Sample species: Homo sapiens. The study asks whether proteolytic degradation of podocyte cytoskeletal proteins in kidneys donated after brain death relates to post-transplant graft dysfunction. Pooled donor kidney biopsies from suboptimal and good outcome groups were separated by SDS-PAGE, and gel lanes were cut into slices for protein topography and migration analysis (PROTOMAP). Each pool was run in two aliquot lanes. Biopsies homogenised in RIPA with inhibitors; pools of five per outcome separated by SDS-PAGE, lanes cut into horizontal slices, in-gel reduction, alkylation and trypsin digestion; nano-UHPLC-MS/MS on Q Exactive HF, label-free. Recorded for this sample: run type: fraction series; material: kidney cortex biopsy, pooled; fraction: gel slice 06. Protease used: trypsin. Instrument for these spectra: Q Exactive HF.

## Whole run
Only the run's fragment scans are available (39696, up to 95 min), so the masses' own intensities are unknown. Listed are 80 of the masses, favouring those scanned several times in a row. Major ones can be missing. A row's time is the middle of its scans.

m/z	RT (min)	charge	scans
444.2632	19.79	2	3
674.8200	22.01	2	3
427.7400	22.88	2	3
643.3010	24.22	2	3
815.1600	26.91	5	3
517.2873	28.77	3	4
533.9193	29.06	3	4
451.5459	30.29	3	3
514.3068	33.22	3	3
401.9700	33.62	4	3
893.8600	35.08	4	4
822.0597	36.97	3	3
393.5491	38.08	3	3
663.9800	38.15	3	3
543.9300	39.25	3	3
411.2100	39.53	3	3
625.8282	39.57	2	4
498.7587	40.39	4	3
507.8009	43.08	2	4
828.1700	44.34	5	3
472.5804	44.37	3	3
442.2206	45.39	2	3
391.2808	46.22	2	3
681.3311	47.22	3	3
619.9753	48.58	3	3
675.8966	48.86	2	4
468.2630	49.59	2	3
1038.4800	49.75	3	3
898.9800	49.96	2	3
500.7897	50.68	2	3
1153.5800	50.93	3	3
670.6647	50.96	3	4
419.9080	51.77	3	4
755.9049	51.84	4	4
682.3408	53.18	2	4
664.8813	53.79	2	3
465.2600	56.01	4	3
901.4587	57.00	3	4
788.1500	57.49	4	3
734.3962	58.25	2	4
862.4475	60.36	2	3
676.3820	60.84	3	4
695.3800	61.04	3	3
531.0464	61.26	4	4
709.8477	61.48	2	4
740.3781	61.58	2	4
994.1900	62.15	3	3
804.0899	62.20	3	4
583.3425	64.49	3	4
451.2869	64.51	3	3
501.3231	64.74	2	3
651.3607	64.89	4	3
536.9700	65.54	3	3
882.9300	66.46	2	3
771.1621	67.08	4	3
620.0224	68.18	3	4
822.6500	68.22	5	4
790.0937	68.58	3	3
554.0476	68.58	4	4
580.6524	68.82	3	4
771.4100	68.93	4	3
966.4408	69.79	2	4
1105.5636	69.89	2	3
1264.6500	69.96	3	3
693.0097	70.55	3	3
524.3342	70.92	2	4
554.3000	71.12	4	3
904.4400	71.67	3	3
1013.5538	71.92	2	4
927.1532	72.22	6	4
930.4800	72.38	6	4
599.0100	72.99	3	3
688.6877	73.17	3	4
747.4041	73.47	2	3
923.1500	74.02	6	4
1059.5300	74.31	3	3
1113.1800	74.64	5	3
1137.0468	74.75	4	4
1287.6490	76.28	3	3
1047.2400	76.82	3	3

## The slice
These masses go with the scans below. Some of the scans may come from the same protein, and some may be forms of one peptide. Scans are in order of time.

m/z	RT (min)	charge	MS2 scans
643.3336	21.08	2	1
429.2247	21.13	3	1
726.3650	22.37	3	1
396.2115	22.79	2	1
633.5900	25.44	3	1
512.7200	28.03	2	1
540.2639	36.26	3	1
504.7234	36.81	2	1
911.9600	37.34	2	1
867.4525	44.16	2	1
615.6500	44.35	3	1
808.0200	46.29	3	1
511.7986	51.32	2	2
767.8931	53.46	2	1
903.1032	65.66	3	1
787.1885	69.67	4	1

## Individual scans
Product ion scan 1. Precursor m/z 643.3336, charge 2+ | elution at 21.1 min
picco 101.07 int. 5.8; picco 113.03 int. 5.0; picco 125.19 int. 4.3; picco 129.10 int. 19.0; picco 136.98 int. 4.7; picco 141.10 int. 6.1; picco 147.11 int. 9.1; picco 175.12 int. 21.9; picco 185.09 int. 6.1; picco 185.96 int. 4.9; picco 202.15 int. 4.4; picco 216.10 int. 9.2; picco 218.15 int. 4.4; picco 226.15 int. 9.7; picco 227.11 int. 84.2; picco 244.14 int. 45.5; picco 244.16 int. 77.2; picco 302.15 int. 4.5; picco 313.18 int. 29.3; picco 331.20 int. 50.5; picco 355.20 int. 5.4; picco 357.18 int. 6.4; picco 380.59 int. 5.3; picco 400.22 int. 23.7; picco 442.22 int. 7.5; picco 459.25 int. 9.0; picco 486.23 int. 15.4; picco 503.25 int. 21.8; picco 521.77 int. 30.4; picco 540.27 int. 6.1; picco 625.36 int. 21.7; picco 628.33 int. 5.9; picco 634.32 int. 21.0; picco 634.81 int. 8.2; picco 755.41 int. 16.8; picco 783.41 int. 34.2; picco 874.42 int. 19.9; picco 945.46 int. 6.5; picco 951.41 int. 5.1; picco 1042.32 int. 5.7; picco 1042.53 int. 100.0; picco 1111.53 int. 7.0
Top hit: SRPAGGSAVPSSGR 90%
Protein: Tensin-1 (TNS1, Q9HBL0)
Explained peaks: 1042.53 [y12]; 227.11 [b2-NH3]; 244.14 [b2]; 783.41 [b9]; 521.77 [y12++]; 175.12 [y1]; 503.25 [y5]; 634.32 [precursor-H2O++]; 874.42 [y10]; 755.41 [a9]; 486.23 [y5-NH3]; 216.10 [internal GSA]; 634.81 [precursor-NH3++]; 1111.53 [b13]; 945.46 [y11]; 185.09 [internal PS]; 302.15 [y3-NH3]

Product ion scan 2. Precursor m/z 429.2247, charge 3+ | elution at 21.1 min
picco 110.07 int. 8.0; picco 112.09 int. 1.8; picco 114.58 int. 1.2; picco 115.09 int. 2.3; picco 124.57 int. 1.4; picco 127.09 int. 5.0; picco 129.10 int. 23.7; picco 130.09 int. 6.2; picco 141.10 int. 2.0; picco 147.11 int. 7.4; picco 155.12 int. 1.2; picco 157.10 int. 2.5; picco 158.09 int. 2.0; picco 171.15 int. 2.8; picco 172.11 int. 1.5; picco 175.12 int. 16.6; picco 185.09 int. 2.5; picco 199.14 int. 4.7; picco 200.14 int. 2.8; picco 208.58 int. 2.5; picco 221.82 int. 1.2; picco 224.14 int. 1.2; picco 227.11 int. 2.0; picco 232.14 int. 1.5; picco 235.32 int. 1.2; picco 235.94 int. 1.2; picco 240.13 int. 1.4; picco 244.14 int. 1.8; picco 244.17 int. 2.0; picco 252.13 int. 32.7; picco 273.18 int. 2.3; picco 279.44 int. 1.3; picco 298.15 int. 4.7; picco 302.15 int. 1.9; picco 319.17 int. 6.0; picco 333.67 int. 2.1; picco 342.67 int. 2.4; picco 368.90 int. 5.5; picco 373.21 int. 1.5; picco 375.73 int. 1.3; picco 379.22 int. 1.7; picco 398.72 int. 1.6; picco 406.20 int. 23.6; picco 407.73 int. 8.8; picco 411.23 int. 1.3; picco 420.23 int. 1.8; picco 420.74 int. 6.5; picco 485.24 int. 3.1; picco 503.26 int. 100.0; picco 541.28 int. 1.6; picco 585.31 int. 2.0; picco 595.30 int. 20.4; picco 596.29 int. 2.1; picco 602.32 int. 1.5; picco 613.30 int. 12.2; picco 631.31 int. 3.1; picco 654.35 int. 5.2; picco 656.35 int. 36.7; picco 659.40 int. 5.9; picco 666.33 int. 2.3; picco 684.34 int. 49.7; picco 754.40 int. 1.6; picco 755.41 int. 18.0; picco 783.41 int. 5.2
The same neutral mass as scan 1, in a different charge state and at about the same time. Shared peaks include scan 1's b2, b9, y1 and y5.
Top hit: SRPAGGSAVPSSGR 99%
Protein: Tensin-1 (TNS1, Q9HBL0)
Explained peaks: 503.26 [y5]; 684.34 [b8]; 656.35 [a8]; 252.13 [y5++]; 406.20 [y4]; 595.30 [b7-H2O]; 755.41 [a9]; 175.12 [y1]; 613.30 [b7]; 319.17 [y3]; 783.41 [b9]; 298.15 [b7-H2O++]; 485.24 [y5-H2O]; 185.09 [internal PS]; 157.10 [internal PS-CO]; 342.67 [b8++]; 666.33 [b8-H2O]; 333.67 [b8-H2O++]; 585.31 [a7]; 227.11 [b2-NH3]; 158.09 [y1-NH3]; 302.15 [y3-NH3]; 112.09 [immonium R-NH3]; 244.14 [b2]; 232.14 [y2]; 602.32 [y6]

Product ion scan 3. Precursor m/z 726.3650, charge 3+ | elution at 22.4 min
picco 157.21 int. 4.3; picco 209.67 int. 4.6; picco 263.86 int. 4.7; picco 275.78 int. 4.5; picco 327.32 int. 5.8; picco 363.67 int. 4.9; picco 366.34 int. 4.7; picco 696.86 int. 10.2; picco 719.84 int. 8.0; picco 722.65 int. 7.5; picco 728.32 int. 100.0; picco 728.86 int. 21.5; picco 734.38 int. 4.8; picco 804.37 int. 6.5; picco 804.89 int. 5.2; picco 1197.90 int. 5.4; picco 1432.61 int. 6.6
Top hit: unassigned

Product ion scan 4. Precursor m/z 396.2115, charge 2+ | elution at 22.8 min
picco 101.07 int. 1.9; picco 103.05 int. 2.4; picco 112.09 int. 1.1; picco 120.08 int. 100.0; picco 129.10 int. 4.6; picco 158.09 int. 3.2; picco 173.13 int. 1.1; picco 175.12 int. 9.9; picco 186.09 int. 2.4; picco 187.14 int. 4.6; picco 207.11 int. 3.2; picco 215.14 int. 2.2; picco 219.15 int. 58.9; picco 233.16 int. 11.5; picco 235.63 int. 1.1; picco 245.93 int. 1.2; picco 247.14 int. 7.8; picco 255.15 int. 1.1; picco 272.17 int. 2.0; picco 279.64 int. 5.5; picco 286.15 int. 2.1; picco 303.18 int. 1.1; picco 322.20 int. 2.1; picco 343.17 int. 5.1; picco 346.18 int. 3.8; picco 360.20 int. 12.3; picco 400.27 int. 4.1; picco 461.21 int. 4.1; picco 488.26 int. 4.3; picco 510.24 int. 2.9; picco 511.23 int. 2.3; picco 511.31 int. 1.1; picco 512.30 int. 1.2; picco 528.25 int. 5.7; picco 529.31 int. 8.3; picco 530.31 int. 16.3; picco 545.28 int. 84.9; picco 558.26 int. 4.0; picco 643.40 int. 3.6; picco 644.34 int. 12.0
Top hit: FVGQGGAR 99%
Protein: Uromodulin (UMOD, P07911)
Explained peaks: 120.08 [immonium F]; 545.28 [y6]; 219.15 [a2]; 360.20 [y4]; 644.34 [y7]; 175.12 [y1]; 247.14 [b2]; 343.17 [y4-NH3]; 488.26 [y5]; 158.09 [y1-NH3]; 186.09 [internal GQ]; 101.07 [immonium Q]; 112.09 [immonium R-NH3]; 303.18 [y3]

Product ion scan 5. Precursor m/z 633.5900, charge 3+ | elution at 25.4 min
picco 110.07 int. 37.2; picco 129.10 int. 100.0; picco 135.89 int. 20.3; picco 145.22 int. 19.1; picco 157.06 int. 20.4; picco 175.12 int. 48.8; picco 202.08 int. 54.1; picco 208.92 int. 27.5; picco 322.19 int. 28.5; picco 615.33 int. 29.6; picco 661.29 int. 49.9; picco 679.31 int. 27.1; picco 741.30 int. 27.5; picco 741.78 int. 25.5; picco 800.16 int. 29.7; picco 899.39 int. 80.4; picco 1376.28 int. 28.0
Top hit: SNTNC[Carbamidomethyl]GGGNHGYNNEFR at M+1 50%; or SNTN[Deamidated]C[Carbamidomethyl]GGGNHGYNNEFR 40%
The 1 Da shift has two readings: isotope or deamidation.
Protein: Ectonucleotide pyrophosphatase/phosphodiesterase family member 3 (ENPP3, O14638)
Explained peaks for the leading candidate: 899.39 [y7]; 202.08 [b2]; 661.29 [y12++]; 175.12 [y1]; 110.07 [immonium H]; 322.19 [y2]; 741.30 [y13++]; 679.31 [y5]

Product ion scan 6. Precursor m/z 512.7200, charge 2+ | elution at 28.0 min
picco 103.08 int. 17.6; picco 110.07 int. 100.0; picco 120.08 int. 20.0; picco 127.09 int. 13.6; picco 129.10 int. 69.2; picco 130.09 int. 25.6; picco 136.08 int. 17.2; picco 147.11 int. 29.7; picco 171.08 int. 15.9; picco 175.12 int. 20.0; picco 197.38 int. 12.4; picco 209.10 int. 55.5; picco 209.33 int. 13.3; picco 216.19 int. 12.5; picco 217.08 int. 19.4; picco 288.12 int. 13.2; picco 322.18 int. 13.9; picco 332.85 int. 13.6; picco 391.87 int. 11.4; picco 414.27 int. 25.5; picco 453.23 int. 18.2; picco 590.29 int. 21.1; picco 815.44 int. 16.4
Top hit: TDAM[Oxidation]HMFR 99%
Protein: Sodium/mannose cotransporter SLC5A10 (SLC5A10, A0PJK1)
Explained peaks: 110.07 [immonium H]; 590.29 [y4]; 175.12 [y1]; 120.08 [immonium F]; 217.08 [b2]; 453.23 [y3]; 322.18 [y2]; 288.12 [b3]

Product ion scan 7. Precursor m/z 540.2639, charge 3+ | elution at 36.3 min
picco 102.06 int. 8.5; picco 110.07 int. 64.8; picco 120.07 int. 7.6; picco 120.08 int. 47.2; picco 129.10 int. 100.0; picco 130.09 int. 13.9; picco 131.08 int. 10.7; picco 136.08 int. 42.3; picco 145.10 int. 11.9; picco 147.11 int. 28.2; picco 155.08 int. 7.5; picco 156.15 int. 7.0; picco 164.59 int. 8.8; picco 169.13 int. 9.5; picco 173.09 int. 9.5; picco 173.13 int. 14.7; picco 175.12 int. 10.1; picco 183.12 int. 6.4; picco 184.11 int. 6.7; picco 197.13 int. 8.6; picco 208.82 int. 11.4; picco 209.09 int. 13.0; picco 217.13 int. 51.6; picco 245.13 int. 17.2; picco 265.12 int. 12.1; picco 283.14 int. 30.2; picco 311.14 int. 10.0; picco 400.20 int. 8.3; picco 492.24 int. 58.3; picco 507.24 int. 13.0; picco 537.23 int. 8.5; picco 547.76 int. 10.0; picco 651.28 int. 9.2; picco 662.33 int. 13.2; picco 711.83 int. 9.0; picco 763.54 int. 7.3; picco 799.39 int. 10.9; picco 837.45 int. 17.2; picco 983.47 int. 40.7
Top hit: VPFYEPSHAEEVSK 90%
Protein: Ectonucleotide pyrophosphatase/phosphodiesterase family member 3 (ENPP3, O14638)
Explained peaks: 129.10 [y1-H2O]; 110.07 [immonium H]; 492.24 [y9++]; 217.13 [internal PF-CO]; 120.08 [immonium F]; 136.08 [immonium Y]; 983.47 [y9]; 147.11 [y1]; 245.13 [internal PF]; 130.09 [y1-NH3]; 662.33 [y6]; 799.39 [y7]; 547.76 [y10-H2O++]; 169.13 [a2]; 651.28 [internal PSHAEE]; 711.83 [y12++]; 197.13 [b2]; 102.06 [immonium E]; 537.23 [internal PFYE]; 400.20 [y7++]

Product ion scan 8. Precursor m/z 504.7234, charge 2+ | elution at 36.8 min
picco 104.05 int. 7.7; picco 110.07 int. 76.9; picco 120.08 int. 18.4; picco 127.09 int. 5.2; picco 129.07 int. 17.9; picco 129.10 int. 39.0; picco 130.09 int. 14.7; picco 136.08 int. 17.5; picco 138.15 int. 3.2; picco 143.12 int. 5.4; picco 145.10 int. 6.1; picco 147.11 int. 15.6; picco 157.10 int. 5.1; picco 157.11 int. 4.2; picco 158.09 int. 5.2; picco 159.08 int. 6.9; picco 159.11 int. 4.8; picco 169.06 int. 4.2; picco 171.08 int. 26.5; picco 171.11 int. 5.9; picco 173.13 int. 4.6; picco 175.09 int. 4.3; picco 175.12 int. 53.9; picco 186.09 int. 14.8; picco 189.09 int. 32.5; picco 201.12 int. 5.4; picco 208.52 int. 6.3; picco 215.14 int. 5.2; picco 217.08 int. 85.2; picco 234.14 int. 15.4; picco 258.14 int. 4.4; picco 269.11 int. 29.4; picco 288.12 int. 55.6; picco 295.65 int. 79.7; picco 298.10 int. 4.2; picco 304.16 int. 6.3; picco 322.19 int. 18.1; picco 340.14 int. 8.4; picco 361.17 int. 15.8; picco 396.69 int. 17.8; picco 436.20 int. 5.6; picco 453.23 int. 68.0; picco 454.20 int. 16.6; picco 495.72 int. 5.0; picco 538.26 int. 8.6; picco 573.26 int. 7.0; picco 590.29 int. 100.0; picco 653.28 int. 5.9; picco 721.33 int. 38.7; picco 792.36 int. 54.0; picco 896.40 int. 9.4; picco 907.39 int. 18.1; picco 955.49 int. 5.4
Compared with scan 6, the neutral mass is about 15.99 Da lighter. Recurring here: that scan's b2, b3, y1, y2, y3 and y4.
Top hit: TDAMHMFR 99%
Protein: Sodium/mannose cotransporter SLC5A10 (SLC5A10, A0PJK1)
Explained peaks: 590.29 [y4]; 217.08 [b2]; 295.65 [y4++]; 110.07 [immonium H]; 453.23 [y3]; 288.12 [b3]; 792.36 [y6]; 175.12 [y1]; 721.33 [y5]; 189.09 [a2]; 269.11 [internal MH]; 120.08 [immonium F]; 322.19 [y2]; 907.39 [y7]; 396.69 [y6++]; 454.20 [y7++]; 361.17 [y5++]; 340.14 [internal AMH]; 104.05 [immonium M]; 573.26 [y4-NH3]; 436.20 [y3-NH3]; 158.09 [y1-NH3]; 495.72 [precursor-H2O++]; 157.11 [y1-H2O]

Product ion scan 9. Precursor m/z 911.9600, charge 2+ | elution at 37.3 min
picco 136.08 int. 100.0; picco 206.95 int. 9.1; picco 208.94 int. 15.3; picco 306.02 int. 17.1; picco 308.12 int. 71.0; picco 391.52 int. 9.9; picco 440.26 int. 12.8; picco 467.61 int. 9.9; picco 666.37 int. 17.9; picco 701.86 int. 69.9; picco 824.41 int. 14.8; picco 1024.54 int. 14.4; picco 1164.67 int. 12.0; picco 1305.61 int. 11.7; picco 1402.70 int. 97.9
Top hit: SGYIPSGHSLGTPEPAPR 90%
Protein: Tensin-1 (TNS1, Q9HBL0)
Explained peaks: 136.08 [immonium Y]; 1402.70 [y14]; 308.12 [b3]; 701.86 [y14++]; 666.37 [y6]; 824.41 [y8]; 1024.54 [y10]; 440.26 [y4]

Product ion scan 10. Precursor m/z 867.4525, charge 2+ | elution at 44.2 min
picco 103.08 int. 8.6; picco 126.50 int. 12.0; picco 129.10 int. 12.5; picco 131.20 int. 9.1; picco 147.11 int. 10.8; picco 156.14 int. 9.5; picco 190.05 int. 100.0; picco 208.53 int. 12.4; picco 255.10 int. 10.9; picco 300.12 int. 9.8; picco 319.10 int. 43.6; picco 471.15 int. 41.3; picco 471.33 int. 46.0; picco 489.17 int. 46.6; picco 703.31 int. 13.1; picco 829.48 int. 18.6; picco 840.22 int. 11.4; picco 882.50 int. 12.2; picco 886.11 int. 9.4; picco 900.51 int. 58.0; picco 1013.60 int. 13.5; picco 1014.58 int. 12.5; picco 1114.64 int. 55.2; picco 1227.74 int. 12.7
Top hit: [Acetyl]-M[Oxidation]ESTLTLATEQPVKK 99%
Protein: Ectonucleotide pyrophosphatase/phosphodiesterase family member 3 (ENPP3, O14638)
Explained peaks: 190.05 [b1]; 900.51 [y8]; 1114.64 [y10]; 489.17 [b4-H2O]; 471.33 [y4]; 319.10 [b2]; 829.48 [y7]; 1013.60 [y9]; 1227.74 [y11]; 129.10 [y1-H2O]; 882.50 [y8-H2O]; 255.10 [b2-CH4SO]; 147.11 [y1]

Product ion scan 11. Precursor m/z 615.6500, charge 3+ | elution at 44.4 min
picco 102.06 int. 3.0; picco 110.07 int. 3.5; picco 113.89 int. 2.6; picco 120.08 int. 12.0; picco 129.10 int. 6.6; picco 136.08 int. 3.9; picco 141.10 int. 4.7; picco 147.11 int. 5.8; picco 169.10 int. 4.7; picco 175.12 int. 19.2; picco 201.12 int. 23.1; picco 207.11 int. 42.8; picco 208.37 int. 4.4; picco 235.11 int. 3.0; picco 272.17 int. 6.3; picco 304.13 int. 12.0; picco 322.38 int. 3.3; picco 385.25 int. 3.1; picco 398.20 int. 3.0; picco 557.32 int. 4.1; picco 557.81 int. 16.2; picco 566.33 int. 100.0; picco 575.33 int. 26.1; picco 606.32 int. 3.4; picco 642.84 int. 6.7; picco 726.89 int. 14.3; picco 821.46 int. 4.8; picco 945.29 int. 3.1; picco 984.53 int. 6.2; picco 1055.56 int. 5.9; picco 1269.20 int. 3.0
Top hit: SFSAPATQAYGHEIPLR 99%
Protein: Tensin-1 (TNS1, Q9HBL0)
Explained peaks: 207.11 [a2]; 175.12 [y1]; 726.89 [y13++]; 304.13 [b3-H2O]; 120.08 [immonium F]; 642.84 [y11++]; 984.53 [y8]; 1055.56 [y9]; 821.46 [y7]; 136.08 [immonium Y]; 110.07 [immonium H]; 385.25 [y3]; 102.06 [immonium E]; 235.11 [b2]

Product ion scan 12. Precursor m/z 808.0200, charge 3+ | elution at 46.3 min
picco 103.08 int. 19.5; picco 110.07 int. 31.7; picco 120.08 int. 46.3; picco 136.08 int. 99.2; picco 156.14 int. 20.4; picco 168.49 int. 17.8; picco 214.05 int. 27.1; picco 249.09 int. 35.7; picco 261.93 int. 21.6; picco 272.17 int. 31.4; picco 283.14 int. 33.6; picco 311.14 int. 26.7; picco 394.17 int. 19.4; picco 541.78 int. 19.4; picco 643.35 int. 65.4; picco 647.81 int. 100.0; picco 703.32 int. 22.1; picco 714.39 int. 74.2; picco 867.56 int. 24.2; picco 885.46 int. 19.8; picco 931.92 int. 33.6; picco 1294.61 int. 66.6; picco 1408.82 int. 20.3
Top hit: FYTM[Oxidation]YFEEPDSSGHAGGPVSAR at M+1 90%
Protein: Ectonucleotide pyrophosphatase/phosphodiesterase family member 3 (ENPP3, O14638)
Explained peaks: 647.81 [y14++]; 136.08 [immonium Y]; 714.39 [y8]; 1294.61 [y14]; 643.35 [y7]; 120.08 [immonium F]; 249.09 [internal TM[Oxidation]]; 283.14 [a2]; 931.92 [y18++]; 110.07 [immonium H]; 311.14 [b2]; 703.32 [y15-H2O++]; 541.78 [y12++]; 394.17 [b3-H2O]

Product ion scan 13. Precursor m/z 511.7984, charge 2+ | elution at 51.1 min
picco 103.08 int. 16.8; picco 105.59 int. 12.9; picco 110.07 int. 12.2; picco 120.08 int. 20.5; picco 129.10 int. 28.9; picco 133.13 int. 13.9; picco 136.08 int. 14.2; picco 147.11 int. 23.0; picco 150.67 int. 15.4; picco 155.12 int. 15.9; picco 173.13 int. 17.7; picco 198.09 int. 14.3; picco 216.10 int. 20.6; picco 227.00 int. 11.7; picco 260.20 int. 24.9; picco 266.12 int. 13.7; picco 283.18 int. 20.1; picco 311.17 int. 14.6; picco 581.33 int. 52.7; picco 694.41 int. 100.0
Top hit: AGSILASYLK 99%
Protein: Sodium/mannose cotransporter SLC5A10 (SLC5A10, A0PJK1)
Explained peaks: 694.41 [y6]; 581.33 [y5]; 129.10 [y1-H2O]; 260.20 [y2]; 147.11 [y1]; 216.10 [b3]; 198.09 [b3-H2O]; 136.08 [immonium Y]

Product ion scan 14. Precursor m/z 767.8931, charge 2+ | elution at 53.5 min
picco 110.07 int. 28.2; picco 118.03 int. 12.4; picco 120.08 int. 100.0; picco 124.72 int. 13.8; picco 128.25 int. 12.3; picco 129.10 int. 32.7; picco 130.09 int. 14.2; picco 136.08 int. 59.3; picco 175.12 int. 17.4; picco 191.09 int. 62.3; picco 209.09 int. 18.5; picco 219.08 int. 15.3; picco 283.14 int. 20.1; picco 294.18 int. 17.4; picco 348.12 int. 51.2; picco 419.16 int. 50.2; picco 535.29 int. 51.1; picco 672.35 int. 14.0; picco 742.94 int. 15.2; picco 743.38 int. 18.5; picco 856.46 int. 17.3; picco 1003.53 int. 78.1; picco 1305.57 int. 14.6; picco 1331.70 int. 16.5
Top hit: SMEAIFLAHGPSFK 99%
Protein: Ectonucleotide pyrophosphatase/phosphodiesterase family member 3 (ENPP3, O14638)
Explained peaks: 120.08 [immonium F]; 1003.53 [y9]; 191.09 [a2]; 348.12 [b3]; 535.29 [y5]; 419.16 [b4]; 129.10 [y1-H2O]; 110.07 [immonium H]; 743.38 [y7]; 294.18 [y2]; 856.46 [y8]; 219.08 [b2]; 130.09 [y1-NH3]; 672.35 [y6]

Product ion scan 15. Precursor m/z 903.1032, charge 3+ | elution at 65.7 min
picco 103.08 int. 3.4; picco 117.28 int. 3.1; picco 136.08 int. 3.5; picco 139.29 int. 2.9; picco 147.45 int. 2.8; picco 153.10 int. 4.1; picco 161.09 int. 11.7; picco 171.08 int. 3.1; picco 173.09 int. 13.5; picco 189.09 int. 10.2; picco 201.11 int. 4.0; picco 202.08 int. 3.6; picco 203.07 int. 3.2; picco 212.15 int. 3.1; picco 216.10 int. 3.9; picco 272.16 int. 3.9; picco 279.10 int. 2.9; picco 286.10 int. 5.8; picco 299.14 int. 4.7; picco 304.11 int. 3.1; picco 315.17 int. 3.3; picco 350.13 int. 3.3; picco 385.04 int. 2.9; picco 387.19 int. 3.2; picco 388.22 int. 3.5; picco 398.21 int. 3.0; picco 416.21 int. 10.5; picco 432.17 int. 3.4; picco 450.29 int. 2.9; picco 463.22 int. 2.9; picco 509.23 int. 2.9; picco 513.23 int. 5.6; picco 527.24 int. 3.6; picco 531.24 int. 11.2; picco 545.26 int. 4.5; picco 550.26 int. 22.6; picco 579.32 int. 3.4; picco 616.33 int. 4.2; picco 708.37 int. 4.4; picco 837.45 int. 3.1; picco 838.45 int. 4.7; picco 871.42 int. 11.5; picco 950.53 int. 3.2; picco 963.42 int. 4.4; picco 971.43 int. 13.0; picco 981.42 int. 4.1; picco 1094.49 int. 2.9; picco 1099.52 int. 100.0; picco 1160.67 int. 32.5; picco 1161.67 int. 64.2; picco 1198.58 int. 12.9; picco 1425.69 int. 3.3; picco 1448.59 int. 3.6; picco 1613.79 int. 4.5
Top hit: TSDSQYDALITSNLVPMYEEFRK 99%
Protein: Ectonucleotide pyrophosphatase/phosphodiesterase family member 3 (ENPP3, O14638)
Explained peaks: 1099.52 [y8]; 550.26 [y8++]; 1198.58 [y9]; 161.09 [a2]; 871.42 [y6]; 416.21 [internal ITSN]; 189.09 [b2]; 286.10 [b3-H2O]; 1613.79 [y13]; 708.37 [y5]; 963.42 [b9-H2O]; 981.42 [b9]; 216.10 [internal SQ]; 202.08 [internal SN]; 136.08 [immonium Y]; 579.32 [y4]; 350.13 [internal YDA]; 1425.69 [y11]; 203.07 [internal SD]; 304.11 [b3]; 171.08 [b2-H2O]; 1094.49 [b10]; 463.22 [internal YDAL]; 450.29 [y3]

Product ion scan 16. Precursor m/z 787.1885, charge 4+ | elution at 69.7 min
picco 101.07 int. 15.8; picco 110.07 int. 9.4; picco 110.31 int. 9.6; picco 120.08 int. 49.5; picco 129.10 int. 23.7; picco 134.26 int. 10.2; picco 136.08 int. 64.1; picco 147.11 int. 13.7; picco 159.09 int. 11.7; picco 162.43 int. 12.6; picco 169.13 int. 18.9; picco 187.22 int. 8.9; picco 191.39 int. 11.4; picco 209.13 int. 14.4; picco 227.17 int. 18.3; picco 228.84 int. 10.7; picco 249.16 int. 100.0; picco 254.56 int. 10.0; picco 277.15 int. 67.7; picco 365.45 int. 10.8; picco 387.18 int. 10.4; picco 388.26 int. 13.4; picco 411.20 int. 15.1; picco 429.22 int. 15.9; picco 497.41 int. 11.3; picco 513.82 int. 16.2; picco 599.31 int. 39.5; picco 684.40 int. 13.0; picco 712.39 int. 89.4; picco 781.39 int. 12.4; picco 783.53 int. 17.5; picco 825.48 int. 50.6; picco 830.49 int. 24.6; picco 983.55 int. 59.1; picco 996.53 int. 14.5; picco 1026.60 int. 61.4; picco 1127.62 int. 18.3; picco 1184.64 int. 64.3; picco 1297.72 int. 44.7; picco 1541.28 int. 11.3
Top hit: VRDVELLTGLDFYQDKVQPVSEILQLK 90%
Protein: Ectonucleotide pyrophosphatase/phosphodiesterase family member 3 (ENPP3, O14638)
Explained peaks: 712.39 [b6]; 136.08 [immonium Y]; 1026.60 [y9]; 983.55 [b9]; 825.48 [b7]; 120.08 [b2-NH3++]; 599.31 [b5]; 830.49 [y7]; 129.10 [y1-H2O]; 227.17 [internal LL]; 513.82 [y9++]; 101.07 [immonium Q]; 996.53 [b17++]; 147.11 [y1]; 388.26 [y3]; 684.40 [a6]; 387.18 [internal TGLD]

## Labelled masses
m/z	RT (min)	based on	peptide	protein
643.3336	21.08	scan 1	SRPAGGSAVPSSGR	TNS1
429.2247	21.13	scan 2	SRPAGGSAVPSSGR	TNS1
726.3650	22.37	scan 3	unlabelled	-
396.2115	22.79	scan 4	FVGQGGAR	UMOD
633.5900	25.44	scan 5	SNTNC[Carbamidomethyl]GGGNHGYNNEFR at M+1 (uncertain)	ENPP3
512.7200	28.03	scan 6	TDAM[Oxidation]HMFR	SLC5A10
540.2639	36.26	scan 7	VPFYEPSHAEEVSK	ENPP3
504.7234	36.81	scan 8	TDAMHMFR	SLC5A10
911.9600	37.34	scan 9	SGYIPSGHSLGTPEPAPR	TNS1
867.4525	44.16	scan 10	[Acetyl]-M[Oxidation]ESTLTLATEQPVKK	ENPP3
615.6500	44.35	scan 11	SFSAPATQAYGHEIPLR	TNS1
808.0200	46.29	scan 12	FYTM[Oxidation]YFEEPDSSGHAGGPVSAR at M+1	ENPP3
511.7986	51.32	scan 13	AGSILASYLK	SLC5A10
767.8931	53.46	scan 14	SMEAIFLAHGPSFK	ENPP3
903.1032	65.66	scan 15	TSDSQYDALITSNLVPMYEEFRK	ENPP3
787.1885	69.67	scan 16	VRDVELLTGLDFYQDKVQPVSEILQLK	ENPP3

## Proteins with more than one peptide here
- Scans 1, 2, 9 and 11: 3 peptides of Tensin-1 (TNS1, Q9HBL0). These scans cover residues 590-603, 889-906 and 1150-1166 of its 1839 residues.
- Scans 5, 7, 10, 12, 14, 15 and 16: 7 peptides of Ectonucleotide pyrophosphatase/phosphodiesterase family member 3 (ENPP3, O14638). These scans cover residues 1-15, 316-337, 474-504, 545-558, 701-723 and 839-865 of its 875 residues.
- Scans 6, 8 and 13: 2 peptides of Sodium/mannose cotransporter SLC5A10 (SLC5A10, A0PJK1). These scans cover residues 247-254 and 299-308 of its 596 residues.